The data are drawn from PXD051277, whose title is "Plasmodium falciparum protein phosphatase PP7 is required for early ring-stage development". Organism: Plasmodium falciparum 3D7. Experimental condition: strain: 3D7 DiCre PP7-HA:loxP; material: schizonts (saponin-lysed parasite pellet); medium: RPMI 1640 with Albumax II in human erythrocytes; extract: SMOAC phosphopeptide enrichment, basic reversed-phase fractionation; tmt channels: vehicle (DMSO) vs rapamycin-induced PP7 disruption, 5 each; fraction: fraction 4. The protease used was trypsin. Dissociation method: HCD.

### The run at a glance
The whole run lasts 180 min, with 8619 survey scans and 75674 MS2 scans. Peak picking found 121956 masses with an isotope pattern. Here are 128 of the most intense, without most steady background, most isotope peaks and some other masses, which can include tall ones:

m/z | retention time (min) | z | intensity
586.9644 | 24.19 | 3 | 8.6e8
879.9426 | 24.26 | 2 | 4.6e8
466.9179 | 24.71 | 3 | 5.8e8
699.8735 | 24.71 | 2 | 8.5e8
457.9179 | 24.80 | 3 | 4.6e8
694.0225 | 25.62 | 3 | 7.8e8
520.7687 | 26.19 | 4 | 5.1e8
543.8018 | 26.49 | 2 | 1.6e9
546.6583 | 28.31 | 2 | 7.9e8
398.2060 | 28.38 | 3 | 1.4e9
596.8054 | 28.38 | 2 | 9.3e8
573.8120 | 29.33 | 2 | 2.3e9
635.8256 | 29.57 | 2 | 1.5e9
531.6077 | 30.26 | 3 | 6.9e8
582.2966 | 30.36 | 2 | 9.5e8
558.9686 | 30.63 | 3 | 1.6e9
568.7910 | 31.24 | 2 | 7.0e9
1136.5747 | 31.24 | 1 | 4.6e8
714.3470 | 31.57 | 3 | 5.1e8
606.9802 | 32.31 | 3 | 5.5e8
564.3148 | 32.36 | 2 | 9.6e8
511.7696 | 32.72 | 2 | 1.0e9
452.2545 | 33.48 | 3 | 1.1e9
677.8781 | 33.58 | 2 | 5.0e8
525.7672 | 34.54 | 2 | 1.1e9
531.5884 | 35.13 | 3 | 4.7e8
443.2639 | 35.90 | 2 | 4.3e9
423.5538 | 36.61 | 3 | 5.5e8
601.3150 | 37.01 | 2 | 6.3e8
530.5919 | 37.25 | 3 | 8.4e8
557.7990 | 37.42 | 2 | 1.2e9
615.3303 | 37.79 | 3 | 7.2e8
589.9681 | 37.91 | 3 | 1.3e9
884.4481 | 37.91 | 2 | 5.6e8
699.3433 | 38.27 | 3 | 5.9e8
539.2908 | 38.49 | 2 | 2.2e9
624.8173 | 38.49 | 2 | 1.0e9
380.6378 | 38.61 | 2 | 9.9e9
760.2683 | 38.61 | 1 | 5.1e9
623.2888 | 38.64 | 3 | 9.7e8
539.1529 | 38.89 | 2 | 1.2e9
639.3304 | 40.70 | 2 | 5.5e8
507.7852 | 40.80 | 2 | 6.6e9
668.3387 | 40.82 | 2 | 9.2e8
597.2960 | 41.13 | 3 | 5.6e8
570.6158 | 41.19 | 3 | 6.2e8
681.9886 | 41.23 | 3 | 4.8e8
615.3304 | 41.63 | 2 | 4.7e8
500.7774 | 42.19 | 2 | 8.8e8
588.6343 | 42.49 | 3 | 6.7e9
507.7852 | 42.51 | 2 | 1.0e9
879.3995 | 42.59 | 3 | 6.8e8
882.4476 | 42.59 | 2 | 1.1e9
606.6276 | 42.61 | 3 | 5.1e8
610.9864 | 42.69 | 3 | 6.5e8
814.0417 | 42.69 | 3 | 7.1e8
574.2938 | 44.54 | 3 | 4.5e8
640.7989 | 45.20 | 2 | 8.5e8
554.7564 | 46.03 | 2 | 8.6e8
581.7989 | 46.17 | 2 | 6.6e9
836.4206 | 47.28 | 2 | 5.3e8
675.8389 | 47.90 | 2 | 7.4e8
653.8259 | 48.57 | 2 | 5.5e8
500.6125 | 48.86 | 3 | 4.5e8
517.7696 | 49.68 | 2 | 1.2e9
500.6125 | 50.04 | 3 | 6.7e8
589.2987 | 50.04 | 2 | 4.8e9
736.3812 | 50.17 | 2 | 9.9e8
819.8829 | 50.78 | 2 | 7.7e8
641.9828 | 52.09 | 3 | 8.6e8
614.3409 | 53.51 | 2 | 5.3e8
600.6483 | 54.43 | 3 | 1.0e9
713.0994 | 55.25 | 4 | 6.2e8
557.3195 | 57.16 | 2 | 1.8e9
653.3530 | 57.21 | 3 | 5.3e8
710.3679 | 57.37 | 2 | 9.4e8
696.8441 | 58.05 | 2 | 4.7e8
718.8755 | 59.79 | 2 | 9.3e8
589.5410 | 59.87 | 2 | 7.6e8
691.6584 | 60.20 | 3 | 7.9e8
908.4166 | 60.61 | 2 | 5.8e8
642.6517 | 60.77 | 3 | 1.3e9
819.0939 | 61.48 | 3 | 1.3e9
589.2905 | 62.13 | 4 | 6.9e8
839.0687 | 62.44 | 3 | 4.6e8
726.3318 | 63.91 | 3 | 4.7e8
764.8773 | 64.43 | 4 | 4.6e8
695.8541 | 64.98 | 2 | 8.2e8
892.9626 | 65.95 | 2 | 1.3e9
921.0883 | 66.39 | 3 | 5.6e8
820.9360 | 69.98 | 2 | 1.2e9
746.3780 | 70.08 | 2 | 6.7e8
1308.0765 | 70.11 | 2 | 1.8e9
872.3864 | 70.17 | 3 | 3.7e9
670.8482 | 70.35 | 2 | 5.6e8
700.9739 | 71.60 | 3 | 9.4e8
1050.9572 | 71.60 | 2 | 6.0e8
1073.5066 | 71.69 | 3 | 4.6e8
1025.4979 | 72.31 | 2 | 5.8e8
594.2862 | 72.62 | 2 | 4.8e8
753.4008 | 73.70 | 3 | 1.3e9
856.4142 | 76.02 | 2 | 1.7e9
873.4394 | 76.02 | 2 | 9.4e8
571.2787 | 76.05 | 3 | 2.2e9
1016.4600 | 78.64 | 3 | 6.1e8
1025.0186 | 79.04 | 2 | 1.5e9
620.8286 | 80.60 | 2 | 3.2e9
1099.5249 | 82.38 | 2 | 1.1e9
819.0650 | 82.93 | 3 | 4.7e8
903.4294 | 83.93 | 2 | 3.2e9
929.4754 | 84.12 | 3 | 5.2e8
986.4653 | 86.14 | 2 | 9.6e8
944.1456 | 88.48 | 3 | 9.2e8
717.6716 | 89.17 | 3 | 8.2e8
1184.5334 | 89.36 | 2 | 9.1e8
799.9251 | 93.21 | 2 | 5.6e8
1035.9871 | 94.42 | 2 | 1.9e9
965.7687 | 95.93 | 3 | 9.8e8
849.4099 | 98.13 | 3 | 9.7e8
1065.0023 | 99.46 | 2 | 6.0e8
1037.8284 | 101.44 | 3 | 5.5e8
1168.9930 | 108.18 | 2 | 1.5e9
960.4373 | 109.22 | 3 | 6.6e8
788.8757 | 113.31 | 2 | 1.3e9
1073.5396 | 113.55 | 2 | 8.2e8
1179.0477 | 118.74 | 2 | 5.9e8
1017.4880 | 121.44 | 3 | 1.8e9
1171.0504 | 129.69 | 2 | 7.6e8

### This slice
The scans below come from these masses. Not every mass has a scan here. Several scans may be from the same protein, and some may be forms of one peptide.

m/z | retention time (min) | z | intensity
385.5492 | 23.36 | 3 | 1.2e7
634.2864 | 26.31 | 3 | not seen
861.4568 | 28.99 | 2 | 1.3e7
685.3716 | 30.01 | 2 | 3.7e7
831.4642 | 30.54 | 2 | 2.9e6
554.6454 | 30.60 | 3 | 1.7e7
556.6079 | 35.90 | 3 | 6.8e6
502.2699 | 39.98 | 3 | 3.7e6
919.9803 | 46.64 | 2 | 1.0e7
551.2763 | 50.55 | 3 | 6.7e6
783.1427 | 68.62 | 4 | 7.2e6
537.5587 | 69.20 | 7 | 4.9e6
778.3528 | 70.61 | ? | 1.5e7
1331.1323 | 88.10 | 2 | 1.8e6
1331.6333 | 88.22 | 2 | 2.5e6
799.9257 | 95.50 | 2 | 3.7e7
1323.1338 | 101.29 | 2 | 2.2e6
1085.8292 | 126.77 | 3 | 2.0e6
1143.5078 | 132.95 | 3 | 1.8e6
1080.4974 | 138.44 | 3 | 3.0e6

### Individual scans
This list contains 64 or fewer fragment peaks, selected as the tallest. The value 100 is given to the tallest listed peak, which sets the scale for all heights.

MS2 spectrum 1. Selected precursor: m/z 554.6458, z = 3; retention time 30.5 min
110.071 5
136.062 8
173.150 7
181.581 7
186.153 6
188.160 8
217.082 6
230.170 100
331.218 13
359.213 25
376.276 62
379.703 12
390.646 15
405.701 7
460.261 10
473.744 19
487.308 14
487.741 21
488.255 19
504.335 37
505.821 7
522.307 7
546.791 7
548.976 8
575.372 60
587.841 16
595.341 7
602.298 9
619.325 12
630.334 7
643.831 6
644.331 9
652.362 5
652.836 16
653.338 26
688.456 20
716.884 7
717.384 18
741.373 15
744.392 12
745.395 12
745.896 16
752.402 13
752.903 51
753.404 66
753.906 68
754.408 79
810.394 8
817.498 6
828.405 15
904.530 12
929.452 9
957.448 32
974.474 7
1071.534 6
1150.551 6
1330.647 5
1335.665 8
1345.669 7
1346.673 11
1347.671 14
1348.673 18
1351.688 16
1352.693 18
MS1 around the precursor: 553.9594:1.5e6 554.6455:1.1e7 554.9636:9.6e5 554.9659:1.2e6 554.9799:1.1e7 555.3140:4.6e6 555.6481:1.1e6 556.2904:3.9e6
Shortlist:
1) [+229.1629]-EENRSEIAQK[+229.1629] (confident, 99%)
Source protein: High molecular weight rhoptry protein 2 (RhopH2, C0H571)
Peak identities: 230.170: whole tag, 331.218: a1, 359.213: b1, 376.276: y1, 379.703: b4++, 460.261: a2, 487.308: y2-NH3, 487.741: b6++, 488.255: b2, 504.335: y2, 522.307: y7-NH3++, 575.372: y3, 587.841: y8++, 602.298: b3, 643.831: b9++, 644.331: b9++ isotope, 652.362: y9++, 688.456: y4, 741.373: b4-NH3, 817.498: y5, 828.405: b5-NH3, 904.530: y6, 957.448: b6-NH3, 974.474: b6

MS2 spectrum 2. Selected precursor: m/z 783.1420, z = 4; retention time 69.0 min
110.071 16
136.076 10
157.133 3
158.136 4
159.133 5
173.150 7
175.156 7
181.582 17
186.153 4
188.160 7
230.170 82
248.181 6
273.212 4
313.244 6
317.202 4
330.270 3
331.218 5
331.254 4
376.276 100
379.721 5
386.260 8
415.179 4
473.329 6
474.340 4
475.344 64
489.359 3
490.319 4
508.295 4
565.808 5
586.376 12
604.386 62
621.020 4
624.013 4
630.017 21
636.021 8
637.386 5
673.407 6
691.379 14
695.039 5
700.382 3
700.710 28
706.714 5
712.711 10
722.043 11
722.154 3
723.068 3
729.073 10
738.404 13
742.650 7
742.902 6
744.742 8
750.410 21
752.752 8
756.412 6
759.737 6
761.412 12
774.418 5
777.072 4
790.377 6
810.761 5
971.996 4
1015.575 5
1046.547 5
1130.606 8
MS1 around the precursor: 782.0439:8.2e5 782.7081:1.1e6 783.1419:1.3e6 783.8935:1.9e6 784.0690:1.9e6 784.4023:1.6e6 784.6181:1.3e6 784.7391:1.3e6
Shortlist: unassigned

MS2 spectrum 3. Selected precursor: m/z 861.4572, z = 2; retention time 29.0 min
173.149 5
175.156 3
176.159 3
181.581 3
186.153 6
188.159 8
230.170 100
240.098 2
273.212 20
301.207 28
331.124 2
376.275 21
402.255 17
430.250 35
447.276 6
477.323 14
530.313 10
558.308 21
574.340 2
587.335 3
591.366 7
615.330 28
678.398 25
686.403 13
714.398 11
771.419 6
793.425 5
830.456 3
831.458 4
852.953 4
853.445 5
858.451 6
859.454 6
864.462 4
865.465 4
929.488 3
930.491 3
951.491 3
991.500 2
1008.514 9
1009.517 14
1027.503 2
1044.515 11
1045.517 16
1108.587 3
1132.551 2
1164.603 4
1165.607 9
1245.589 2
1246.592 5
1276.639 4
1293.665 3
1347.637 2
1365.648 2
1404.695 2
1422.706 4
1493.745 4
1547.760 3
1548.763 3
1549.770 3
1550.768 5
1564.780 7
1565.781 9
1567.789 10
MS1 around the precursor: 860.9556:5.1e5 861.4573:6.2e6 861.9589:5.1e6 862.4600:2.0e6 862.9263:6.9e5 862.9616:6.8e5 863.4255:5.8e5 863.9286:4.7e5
Shortlist:
1) [+229.1629]-AEQGVGSADSNTK[+229.1629] (confident, 99%)
Source protein: High molecular weight rhoptry protein 2 (RhopH2, C0H571)
Peak identities: 230.170: whole tag, 273.212: a1, 301.207: b1, 331.124: int GSAD, 376.275: y1, 402.255: a2, 430.250: b2, 477.323: y2, 530.313: a3, 558.308: b3, 574.340: y3-NH3, 587.335: a4, 591.366: y3, 615.330: b4, 678.398: y4, 686.403: a5, 714.398: b5, 771.419: b6, 793.425: y5, 830.456: a7, 858.451: b7, 864.462: y6, 865.465: y6 isotope, 929.488: b8, 930.491: b8 isotope, 951.491: y7, 1008.514: y8, 1044.515: b9, 1164.603: y10, 1245.589: b11

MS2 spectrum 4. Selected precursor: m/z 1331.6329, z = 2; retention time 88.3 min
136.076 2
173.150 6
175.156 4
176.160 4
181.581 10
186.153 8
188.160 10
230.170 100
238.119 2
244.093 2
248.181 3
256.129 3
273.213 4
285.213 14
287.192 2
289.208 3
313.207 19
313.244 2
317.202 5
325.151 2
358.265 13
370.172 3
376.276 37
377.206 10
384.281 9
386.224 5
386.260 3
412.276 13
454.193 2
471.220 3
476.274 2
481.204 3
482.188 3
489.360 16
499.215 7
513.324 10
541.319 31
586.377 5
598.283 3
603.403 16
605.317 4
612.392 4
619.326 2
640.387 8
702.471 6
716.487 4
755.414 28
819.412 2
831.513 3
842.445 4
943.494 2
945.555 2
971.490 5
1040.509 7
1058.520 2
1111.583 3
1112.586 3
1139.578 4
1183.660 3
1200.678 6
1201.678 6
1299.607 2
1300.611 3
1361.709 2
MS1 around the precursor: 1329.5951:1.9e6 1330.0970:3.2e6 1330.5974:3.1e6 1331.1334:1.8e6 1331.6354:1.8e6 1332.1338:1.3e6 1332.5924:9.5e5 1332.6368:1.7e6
Shortlist:
1) [+229.1629]-M[+15.9949]VEVDS[+79.9663]ESVC[+57.0215]PGTNEVNLK[+229.1629] as its M+1 isotope (possible, 50%)
2) [+229.1629]-M[+15.9949]VEVDSES[+79.9663]VC[+57.0215]PGTNEVNLK[+229.1629] as its M+1 isotope (possible, 50%)
Source protein: Exported protein (Hyp9) (PF3D7_0220600, O96278)
Peak identities for the leading candidate: 230.170: whole tag, 238.119: int PGT-H2O, 256.129: int PGT, 358.265: y1-H2O, 370.172: int PGTN, 376.276: y1, 377.206: b1, 412.276: b2-CH4SO, 476.274: b2, 489.360: y2, 499.215: int PGTNE, 541.319: b3-CH4SO, 586.377: y3-NH3, 598.283: int PGTNEV, 603.403: y3, 605.317: b3, 640.387: b4-CH4SO, 702.471: y4, 755.414: b5-CH4SO, 819.412: b5, 831.513: y5, 945.555: y6, 1183.660: y9-NH3, 1200.678: y9, 1201.678: y9 isotope

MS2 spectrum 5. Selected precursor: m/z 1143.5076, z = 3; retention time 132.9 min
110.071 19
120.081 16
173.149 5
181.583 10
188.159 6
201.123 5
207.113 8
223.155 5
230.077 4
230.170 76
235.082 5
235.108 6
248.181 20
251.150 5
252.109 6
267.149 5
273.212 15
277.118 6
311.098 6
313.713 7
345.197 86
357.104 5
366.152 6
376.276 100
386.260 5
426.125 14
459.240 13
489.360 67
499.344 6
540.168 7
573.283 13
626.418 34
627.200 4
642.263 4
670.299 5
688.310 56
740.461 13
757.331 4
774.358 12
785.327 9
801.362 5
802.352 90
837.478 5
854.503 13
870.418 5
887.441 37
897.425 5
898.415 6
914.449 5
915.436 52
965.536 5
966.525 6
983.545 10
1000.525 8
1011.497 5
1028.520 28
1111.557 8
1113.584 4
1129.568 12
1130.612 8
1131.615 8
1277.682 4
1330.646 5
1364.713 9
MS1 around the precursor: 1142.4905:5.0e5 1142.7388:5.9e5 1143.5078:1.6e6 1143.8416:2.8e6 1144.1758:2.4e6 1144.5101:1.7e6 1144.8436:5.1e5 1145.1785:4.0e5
Shortlist: unidentified

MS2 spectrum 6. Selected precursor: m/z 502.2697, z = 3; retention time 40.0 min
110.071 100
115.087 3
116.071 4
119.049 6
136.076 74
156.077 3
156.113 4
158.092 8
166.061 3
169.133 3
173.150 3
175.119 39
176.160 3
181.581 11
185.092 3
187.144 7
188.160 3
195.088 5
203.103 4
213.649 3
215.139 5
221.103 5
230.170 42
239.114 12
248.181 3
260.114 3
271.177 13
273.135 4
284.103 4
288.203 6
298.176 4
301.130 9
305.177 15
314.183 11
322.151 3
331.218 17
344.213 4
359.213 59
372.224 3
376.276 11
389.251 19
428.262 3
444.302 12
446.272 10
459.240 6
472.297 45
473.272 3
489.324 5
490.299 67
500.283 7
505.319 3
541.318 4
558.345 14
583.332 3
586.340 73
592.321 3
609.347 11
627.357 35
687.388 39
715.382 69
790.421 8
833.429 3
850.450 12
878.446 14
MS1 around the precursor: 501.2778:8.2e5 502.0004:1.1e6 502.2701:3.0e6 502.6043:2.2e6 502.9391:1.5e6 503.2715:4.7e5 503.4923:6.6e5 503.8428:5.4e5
Shortlist:
1) [+229.1629]-ELNEYHTTIR (confident, 99%)
Source protein: Aminopeptidase P (APP, A0A144A2H0)
Peak identities: 110.071: imm H, 136.076: imm Y, 158.092: y1-NH3, 175.119: y1, 185.092: int TT-H2O, 187.144: int TI-CO, 203.103: int TT, 215.139: int TI, 221.103: int HT-H2O, 230.170: whole tag, 239.114: int HT, 271.177: y2-NH3, 273.135: int YH-CO, 288.203: y2, 301.130: int YH, 305.177: y5-H2O++, 314.183: y5++, 331.218: a1, 359.213: b1, 372.224: y3-NH3, 389.251: y3, 444.302: a2, 472.297: b2, 473.272: y4-NH3, 490.299: y4, 558.345: a3, 586.340: b3, 609.347: y5-H2O, 627.357: y5, 687.388: a4, 715.382: b4, 790.421: y6, 850.450: a5, 878.446: b5

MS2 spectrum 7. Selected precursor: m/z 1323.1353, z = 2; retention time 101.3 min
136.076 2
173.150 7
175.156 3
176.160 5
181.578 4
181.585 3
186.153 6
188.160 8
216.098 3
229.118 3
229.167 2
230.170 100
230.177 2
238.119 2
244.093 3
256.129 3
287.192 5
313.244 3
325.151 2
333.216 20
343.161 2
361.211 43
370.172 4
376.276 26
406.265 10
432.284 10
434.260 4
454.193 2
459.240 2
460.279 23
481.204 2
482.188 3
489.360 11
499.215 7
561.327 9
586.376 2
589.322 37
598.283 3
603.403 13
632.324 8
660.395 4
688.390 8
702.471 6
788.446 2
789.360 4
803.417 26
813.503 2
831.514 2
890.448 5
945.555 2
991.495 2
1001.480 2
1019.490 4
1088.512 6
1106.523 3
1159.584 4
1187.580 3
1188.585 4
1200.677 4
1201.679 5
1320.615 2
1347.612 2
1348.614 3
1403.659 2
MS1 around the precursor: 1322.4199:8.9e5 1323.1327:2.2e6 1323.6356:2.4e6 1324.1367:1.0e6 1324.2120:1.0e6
Shortlist:
1) [+229.1629]-MVEVDSES[+79.9663]VC[+57.0215]PGTNEVNLK[+229.1629] (probable, 95%)
Source protein: Exported protein (Hyp9) (PF3D7_0220600, O96278)
Peak identities: 216.098: int TN, 229.118: int VE, 230.170: whole tag, 238.119: int PGT-H2O, 244.093: int NE, 256.129: int PGT, 325.151: int NEV-H2O, 333.216: a1, 343.161: int NEV, 361.211: b1, 370.172: int PGTN, 376.276: y1, 432.284: a2, 460.279: b2, 489.360: y2, 499.215: int PGTNE, 561.327: a3, 586.376: y3-NH3, 589.322: b3, 598.283: int PGTNEV, 603.403: y3, 660.395: a4, 688.390: b4, 702.471: y4, 803.417: b5, 813.503: y5-H2O, 831.514: y5, 890.448: b6, 945.555: y6, 991.495: a7, 1001.480: b7-H2O, 1019.490: b7, 1088.512: b8-H3PO4, 1187.580: b9-H3PO4, 1188.585: b9-H3PO4 isotope, 1200.677: y9, 1201.679: y9 isotope, 1347.612: b10-H3PO4, 1348.614: b10-H3PO4 isotope

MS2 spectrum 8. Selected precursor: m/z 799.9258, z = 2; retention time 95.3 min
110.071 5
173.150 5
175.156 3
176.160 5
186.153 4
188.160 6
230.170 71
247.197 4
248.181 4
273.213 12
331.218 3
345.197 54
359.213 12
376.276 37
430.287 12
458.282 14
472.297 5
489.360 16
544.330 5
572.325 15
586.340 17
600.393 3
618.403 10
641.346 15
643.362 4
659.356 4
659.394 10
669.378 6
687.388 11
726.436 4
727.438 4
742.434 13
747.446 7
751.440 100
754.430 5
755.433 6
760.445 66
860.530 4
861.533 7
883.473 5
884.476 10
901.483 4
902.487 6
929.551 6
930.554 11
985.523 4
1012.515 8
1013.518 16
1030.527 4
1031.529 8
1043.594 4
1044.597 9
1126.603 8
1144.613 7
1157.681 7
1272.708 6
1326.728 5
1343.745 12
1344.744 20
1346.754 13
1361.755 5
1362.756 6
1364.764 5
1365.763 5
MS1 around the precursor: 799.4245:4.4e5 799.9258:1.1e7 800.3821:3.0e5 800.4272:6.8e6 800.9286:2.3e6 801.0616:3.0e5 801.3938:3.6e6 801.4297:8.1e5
Shortlist:
1) [+229.1629]-DINS[+79.9663]LEEIK[+229.1629] (confident, 99%)
Source protein: Nrap protein domain-containing protein (PF3D7_1422400, Q8ILM9)
Peak identities: 230.170: whole tag, 345.197: b1, 376.276: y1, 430.287: a2, 458.282: b2, 489.360: y2, 544.330: a3, 572.325: b3, 600.393: y3-H2O, 618.403: y3, 641.346: b4-H3PO4, 747.446: y4, 754.430: b5-H3PO4, 860.530: y5, 883.473: b6-H3PO4, 929.551: y6-H3PO4, 1012.515: b7-H3PO4, 1043.594: y7-H3PO4

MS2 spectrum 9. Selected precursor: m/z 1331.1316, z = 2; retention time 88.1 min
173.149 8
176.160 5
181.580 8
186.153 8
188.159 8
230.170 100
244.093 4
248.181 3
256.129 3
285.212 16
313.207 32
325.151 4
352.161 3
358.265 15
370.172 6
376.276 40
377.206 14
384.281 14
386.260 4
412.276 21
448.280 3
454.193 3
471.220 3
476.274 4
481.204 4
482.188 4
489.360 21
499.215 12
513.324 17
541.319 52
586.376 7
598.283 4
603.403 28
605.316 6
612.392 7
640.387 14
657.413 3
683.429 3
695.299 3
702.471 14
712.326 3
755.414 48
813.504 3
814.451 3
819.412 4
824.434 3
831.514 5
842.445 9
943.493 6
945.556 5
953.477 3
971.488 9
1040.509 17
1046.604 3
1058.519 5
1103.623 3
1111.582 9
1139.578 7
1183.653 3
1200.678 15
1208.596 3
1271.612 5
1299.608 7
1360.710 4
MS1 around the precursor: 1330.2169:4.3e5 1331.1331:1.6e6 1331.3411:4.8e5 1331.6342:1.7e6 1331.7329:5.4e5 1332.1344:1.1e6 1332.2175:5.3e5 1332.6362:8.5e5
Relative to scan 7, this peptide measures about 15.99 Da heavier. The peaks in common include that scan's y1, y2, y3, y4, y5, y6 and y9. Shifted by that mass: scan 7's b1 to 377.206, b2 to 476.274, b3 to 605.316, b5 to 819.412.
Shortlist:
1) [+229.1629]-M[+15.9949]VEVDS[+79.9663]ESVC[+57.0215]PGTNEVNLK[+229.1629] (possible, 50%)
2) [+229.1629]-M[+15.9949]VEVDSES[+79.9663]VC[+57.0215]PGTNEVNLK[+229.1629] (possible, 45%)
Source protein: Exported protein (Hyp9) (PF3D7_0220600, O96278)
Peak identities for the leading candidate: 230.170: whole tag, 256.129: int PGT, 358.265: y1-H2O, 370.172: int PGTN, 376.276: y1, 377.206: b1, 412.276: b2-CH4SO, 448.280: a2, 476.274: b2, 489.360: y2, 499.215: int PGTNE, 541.319: b3-CH4SO, 586.376: y3-NH3, 598.283: int PGTNEV, 603.403: y3, 605.316: b3, 640.387: b4-CH4SO, 702.471: y4, 755.414: b5-CH4SO, 813.504: y5-H2O, 819.412: b5, 831.514: y5, 945.556: y6, 1046.604: y7, 1103.623: y8, 1183.653: y9-NH3, 1200.678: y9, 1360.710: y10

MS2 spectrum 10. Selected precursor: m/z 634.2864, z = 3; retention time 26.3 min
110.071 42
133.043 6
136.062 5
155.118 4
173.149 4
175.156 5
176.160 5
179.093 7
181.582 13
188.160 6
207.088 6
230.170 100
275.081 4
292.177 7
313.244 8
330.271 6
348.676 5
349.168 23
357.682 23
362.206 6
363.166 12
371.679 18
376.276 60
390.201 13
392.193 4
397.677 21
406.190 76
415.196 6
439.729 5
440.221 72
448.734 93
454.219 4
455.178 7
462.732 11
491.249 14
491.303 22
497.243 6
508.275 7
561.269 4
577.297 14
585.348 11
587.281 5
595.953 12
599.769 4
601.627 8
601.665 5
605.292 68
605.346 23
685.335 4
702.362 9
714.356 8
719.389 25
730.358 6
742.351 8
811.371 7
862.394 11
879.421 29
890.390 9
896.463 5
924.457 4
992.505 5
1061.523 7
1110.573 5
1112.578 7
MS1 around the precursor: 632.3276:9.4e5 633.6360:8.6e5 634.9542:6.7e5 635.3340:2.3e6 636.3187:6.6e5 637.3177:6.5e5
Shortlist:
1) [+229.1629]-C[+57.0215]TNHS[+79.9663]IC[+57.0215]NNDK[+229.1629] (confident, 99%)
Source protein: Uncharacterized protein (PF3D7_0626200, C6KT98)
Peak identities: 110.071: imm H, 133.043: imm C(cam), 230.170: whole tag, 275.081: int C[+57.0215]N, 362.206: a1, 363.166: b4-NH3++, 371.679: b4++, 376.276: y1, 390.201: b1, 406.190: b5-H3PO4++, 455.178: b5++, 462.732: b6-H3PO4++, 491.249: b2, 491.303: y2, 577.297: a3, 587.281: b3-H2O, 599.769: b8-H3PO4++, 601.627: p-H3PO4+++, 605.292: b3, 605.346: y3, 702.362: y4-NH3, 714.356: a4, 719.389: y4, 742.351: b4, 811.371: b5-H3PO4, 862.394: y5-NH3, 879.421: y5, 924.457: b6-H3PO4, 992.505: y6, 1061.523: y7-H3PO4

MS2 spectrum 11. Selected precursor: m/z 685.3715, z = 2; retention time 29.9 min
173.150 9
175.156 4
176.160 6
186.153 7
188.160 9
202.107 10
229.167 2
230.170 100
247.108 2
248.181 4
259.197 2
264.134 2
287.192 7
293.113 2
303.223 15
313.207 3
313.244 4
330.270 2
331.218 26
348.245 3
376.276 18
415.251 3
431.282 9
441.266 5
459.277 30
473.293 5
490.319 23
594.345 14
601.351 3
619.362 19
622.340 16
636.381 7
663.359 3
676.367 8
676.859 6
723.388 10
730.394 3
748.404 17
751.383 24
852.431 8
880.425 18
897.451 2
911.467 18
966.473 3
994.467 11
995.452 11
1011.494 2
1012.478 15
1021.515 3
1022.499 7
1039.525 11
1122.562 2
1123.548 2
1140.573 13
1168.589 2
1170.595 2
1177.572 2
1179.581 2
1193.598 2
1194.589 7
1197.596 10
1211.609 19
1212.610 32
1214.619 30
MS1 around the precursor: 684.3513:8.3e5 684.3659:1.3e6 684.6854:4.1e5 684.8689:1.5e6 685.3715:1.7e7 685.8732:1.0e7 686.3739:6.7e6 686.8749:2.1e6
Shortlist:
1) [+229.1629]-TQYEENK[+229.1629] (confident, 99%)
Source protein: High molecular weight rhoptry protein 2 (RhopH2, C0H571)
Peak identities: 230.170: whole tag, 293.113: int YE, 303.223: a1, 331.218: b1, 376.276: y1, 431.282: a2, 441.266: b2-H2O, 459.277: b2, 473.293: y2-NH3, 490.319: y2, 594.345: a3, 601.351: y3-H2O, 619.362: y3, 622.340: b3, 676.367: p-H2O++, 676.859: p-NH3++, 723.388: a4, 730.394: y4-H2O, 748.404: y4, 751.383: b4, 852.431: a5, 880.425: b5, 911.467: y5, 966.473: a6, 994.467: b6, 1021.515: y6-H2O, 1022.499: y6-NH3, 1039.525: y6

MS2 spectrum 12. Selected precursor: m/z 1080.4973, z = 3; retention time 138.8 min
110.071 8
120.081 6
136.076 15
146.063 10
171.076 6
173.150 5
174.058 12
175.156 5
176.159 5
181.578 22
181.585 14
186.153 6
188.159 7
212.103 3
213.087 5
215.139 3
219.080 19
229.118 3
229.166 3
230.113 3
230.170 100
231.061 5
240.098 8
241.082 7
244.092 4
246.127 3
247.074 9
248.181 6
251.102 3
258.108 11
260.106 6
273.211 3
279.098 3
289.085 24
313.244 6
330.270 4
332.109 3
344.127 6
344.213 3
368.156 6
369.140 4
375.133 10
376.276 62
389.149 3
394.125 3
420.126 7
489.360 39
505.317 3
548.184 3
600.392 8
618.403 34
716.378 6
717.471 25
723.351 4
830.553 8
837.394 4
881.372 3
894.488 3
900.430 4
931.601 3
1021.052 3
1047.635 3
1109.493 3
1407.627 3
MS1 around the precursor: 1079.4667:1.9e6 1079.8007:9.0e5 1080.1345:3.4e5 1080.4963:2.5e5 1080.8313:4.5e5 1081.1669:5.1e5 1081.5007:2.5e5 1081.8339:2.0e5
Shortlist:
1) [+42.0106]-MDMQEQIS[+79.9663]DK[+229.1629]GADDYDDTLVELK[+229.1629] (likely, 75%)
2) [+42.0106]-MDMQEQISDK[+229.1629]GADDY[+79.9663]DDTLVELK[+229.1629] (unlikely, 10%)
3) other (unlikely, 15%)
Source protein: Pre-mRNA-splicing factor CWF7, putative (PF3D7_0614400, C6KSY5)
Peak identities for the leading candidate: 136.076: imm Y, 146.063: a1, 174.058: b1, 230.170: whole tag, 244.092: int GAD, 289.085: b2, 332.109: int DDT, 375.133: int DMQ, 376.276: y1, 389.149: int MQE, 394.125: int DDY, 420.126: b3, 489.360: y2, 548.184: b4, 600.392: y3-H2O, 618.403: y3, 717.471: y4, 830.553: y5, 931.601: y6

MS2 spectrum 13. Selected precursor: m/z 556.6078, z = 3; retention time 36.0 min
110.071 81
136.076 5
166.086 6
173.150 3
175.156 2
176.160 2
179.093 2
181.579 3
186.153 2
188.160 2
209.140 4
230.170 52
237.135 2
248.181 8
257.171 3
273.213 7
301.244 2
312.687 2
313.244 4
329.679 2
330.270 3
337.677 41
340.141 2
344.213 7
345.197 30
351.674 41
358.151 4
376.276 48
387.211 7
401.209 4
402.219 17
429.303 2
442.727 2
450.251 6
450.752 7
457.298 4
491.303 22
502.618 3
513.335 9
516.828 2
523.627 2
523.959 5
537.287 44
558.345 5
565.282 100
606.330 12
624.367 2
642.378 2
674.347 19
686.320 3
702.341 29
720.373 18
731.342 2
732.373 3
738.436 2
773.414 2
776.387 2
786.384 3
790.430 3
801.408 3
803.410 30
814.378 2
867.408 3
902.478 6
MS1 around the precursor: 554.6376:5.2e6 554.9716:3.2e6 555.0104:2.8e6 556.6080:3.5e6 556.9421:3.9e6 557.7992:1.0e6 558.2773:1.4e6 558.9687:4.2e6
Shortlist:
1) [+229.1629]-N[+0.9840]GYHVM[+15.9949]NDDK[+229.1629] (confident, 98%)
Source protein: High molecular weight rhoptry protein 2 (RhopH2, C0H571)
Peak identities: 110.071: imm H, 136.076: imm Y, 209.140: int HV-CO, 230.170: whole tag, 237.135: int HV, 345.197: b1, 351.674: b4++, 358.151: int GYH, 376.276: y1, 401.209: b5++, 402.219: b2, 491.303: y2, 537.287: a3, 565.282: b3, 606.330: y3, 674.347: a4, 702.341: b4, 720.373: y4, 773.414: a5, 801.408: b5, 803.410: y5-CH4SO, 867.408: y5, 902.478: y6-CH4SO

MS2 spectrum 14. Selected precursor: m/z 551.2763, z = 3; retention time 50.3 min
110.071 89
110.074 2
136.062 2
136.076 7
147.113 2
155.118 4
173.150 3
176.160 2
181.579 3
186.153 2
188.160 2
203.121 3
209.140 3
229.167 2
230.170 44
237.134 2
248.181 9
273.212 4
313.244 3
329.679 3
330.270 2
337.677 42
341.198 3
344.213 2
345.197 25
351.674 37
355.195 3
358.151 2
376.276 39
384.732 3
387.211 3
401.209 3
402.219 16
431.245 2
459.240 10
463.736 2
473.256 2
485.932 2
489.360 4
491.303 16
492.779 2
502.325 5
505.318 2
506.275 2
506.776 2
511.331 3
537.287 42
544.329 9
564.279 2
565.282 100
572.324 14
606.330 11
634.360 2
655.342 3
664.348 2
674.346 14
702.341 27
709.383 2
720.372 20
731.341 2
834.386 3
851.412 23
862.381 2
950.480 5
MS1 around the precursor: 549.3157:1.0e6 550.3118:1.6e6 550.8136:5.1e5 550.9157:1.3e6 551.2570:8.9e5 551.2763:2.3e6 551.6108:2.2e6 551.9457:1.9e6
Against scan 13, this peptide measures about 15.99 Da lighter. Recurring here: scan 13's b3, b4, b4++, b5++, y1, y2, y3 and y4. Moved by the same mass: scan 13's y5 to 851.412.
Shortlist:
1) [+229.1629]-N[+0.9840]GYHVMNDDK[+229.1629] (confident, 98%)
Source protein: High molecular weight rhoptry protein 2 (RhopH2, C0H571)
Peak identities: 110.071: imm H, 136.076: imm Y, 209.140: int HV-CO, 230.170: whole tag, 237.134: int HV, 345.197: b1, 351.674: b4++, 358.151: int GYH, 376.276: y1, 401.209: b5++, 402.219: b2, 491.303: y2, 537.287: a3, 565.282: b3, 606.330: y3, 674.346: a4, 702.341: b4, 720.372: y4, 834.386: y5-NH3, 851.412: y5, 950.480: y6

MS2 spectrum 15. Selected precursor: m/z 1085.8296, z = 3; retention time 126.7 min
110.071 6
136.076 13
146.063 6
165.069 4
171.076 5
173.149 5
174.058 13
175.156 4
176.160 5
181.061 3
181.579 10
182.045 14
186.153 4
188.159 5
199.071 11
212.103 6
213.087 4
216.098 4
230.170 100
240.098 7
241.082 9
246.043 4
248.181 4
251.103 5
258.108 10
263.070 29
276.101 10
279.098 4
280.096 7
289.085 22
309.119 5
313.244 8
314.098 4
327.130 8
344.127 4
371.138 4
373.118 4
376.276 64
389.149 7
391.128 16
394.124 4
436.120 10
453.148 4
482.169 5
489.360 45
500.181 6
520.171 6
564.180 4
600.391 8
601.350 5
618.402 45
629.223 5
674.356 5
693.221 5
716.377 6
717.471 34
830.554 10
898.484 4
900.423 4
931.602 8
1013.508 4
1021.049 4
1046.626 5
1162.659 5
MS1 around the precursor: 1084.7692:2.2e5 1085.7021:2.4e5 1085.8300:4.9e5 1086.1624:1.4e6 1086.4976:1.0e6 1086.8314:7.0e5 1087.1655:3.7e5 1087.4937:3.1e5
Shortlist:
1) [+42.0106]-MDM[+15.9949]QEQIS[+79.9663]DK[+229.1629]GADDYDDTLVELK[+229.1629] (probable, 90%)
2) [+42.0106]-MDM[+15.9949]QEQISDK[+229.1629]GADDY[+79.9663]DDTLVELK[+229.1629] (unlikely, 10%)
Source protein: Pre-mRNA-splicing factor CWF7, putative (PF3D7_0614400, C6KSY5)
Peak identities for the leading candidate: 136.076: imm Y, 146.063: a1, 174.058: b1, 230.170: whole tag, 240.098: int QE-H2O, 251.103: int DY-CO, 258.108: int QE, 263.070: int DM[+15.9949], 276.101: int M[+15.9949]Q, 279.098: int DY, 289.085: b2, 376.276: y1, 391.128: int DM[+15.9949]Q, 394.124: int DDY, 436.120: b3, 489.360: y2, 500.181: b4-CH4SO, 520.171: int DM[+15.9949]QE, 564.180: b4, 600.391: y3-H2O, 601.350: int DK[+229.1629]GA, 618.402: y3, 629.223: b5-CH4SO, 693.221: b5, 717.471: y4, 830.554: y5, 931.602: y6, 1046.626: y7

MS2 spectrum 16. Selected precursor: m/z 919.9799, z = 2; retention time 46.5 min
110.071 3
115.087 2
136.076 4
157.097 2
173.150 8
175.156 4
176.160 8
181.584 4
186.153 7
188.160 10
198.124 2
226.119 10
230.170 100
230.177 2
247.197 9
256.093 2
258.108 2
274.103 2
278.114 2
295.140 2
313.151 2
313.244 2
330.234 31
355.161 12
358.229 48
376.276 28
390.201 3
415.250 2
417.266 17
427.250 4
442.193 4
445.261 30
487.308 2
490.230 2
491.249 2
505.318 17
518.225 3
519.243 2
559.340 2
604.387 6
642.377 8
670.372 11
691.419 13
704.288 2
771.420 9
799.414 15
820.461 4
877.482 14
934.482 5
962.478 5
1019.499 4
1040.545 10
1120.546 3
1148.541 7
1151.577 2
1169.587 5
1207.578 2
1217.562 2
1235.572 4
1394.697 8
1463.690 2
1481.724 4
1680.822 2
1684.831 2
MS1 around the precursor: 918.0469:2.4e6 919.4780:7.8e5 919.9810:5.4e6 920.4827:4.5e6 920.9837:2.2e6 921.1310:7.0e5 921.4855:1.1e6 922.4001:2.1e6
Shortlist:
1) [+229.1629]-QSPQEYGESVEK[+229.1629] (confident, 99%)
Source protein: Aminopeptidase P (APP, A0A144A2H0)
Peak identities: 136.076: imm Y, 198.124: int PQ-CO, 226.119: int PQ, 230.170: whole tag, 256.093: int GES-H2O, 258.108: int QE, 274.103: int GES, 295.140: int SPQ-H2O, 313.151: int SPQ, 330.234: a1, 355.161: int PQE, 358.229: b1, 376.276: y1, 417.266: a2, 427.250: b2-H2O, 442.193: int SPQE, 445.261: b2, 487.308: y2-H2O, 505.318: y2, 518.225: int PQEY, 604.387: y3, 642.377: a4, 670.372: b4, 691.419: y4, 704.288: int PQEYGE, 771.420: a5, 799.414: b5, 820.461: y5, 877.482: y6, 934.482: a6, 962.478: b6, 1019.499: b7, 1040.545: y7, 1120.546: a8, 1148.541: b8, 1151.577: y8-H2O, 1169.587: y8, 1207.578: a9, 1217.562: b9-H2O, 1235.572: b9, 1394.697: y10, 1463.690: b11, 1481.724: y11

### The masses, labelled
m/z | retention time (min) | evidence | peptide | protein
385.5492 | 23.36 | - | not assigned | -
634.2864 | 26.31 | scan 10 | [+229.1629]-C[+57.0215]TNHS[+79.9663]IC[+57.0215]NNDK[+229.1629] | Uncharacterized protein (C6KT98)
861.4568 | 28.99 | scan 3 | [+229.1629]-AEQGVGSADSNTK[+229.1629] | RhopH2
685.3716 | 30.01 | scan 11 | [+229.1629]-TQYEENK[+229.1629] | RhopH2
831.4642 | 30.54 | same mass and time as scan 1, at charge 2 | [+229.1629]-EENRSEIAQK[+229.1629] | RhopH2
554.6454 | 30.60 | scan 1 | [+229.1629]-EENRSEIAQK[+229.1629] | RhopH2
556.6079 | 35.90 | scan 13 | [+229.1629]-N[+0.9840]GYHVM[+15.9949]NDDK[+229.1629] | RhopH2
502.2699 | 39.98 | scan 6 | [+229.1629]-ELNEYHTTIR | APP
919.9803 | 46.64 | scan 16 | [+229.1629]-QSPQEYGESVEK[+229.1629] | APP
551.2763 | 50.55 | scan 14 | [+229.1629]-N[+0.9840]GYHVMNDDK[+229.1629] | RhopH2
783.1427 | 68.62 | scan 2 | not assigned | -
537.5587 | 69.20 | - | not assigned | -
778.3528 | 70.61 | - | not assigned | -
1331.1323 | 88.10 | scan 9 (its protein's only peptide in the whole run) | [+229.1629]-M[+15.9949]VEVDS[+79.9663]ESVC[+57.0215]PGTNEVNLK[+229.1629] (site uncertain) | Exported protein (Hyp9) (O96278) (rests on one peptide)
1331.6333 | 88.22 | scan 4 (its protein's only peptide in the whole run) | [+229.1629]-M[+15.9949]VEVDS[+79.9663]ESVC[+57.0215]PGTNEVNLK[+229.1629] as its M+1 isotope (site uncertain) | Exported protein (Hyp9) (O96278) (rests on one peptide)
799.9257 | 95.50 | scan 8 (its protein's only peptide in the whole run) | [+229.1629]-DINS[+79.9663]LEEIK[+229.1629] | Nrap protein domain-containing protein (Q8ILM9) (rests on one peptide)
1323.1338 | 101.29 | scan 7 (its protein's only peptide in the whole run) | [+229.1629]-MVEVDSES[+79.9663]VC[+57.0215]PGTNEVNLK[+229.1629] | Exported protein (Hyp9) (O96278) (rests on one peptide)
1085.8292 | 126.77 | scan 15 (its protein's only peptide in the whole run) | [+42.0106]-MDM[+15.9949]QEQIS[+79.9663]DK[+229.1629]GADDYDDTLVELK[+229.1629] (site uncertain) | Pre-mRNA-splicing factor CWF7, putative (C6KSY5) (rests on one peptide)
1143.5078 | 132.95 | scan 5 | not assigned | -
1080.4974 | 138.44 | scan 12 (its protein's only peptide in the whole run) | [+42.0106]-MDMQEQIS[+79.9663]DK[+229.1629]GADDYDDTLVELK[+229.1629] (site uncertain) | Pre-mRNA-splicing factor CWF7, putative (C6KSY5) (rests on one peptide)

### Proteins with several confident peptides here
- Scans 1, 3, 11, 13 and 14: 4 peptides of High molecular weight rhoptry protein 2 (RhopH2, C0H571). These scans cover residues 32-44, 445-451, 632-641 and 1126-1135 of its 1378 residues.
- Scans 6 and 16: 2 peptides of Aminopeptidase P (APP, A0A144A2H0). These scans cover residues 734-743 and 752-763 of its 777 residues.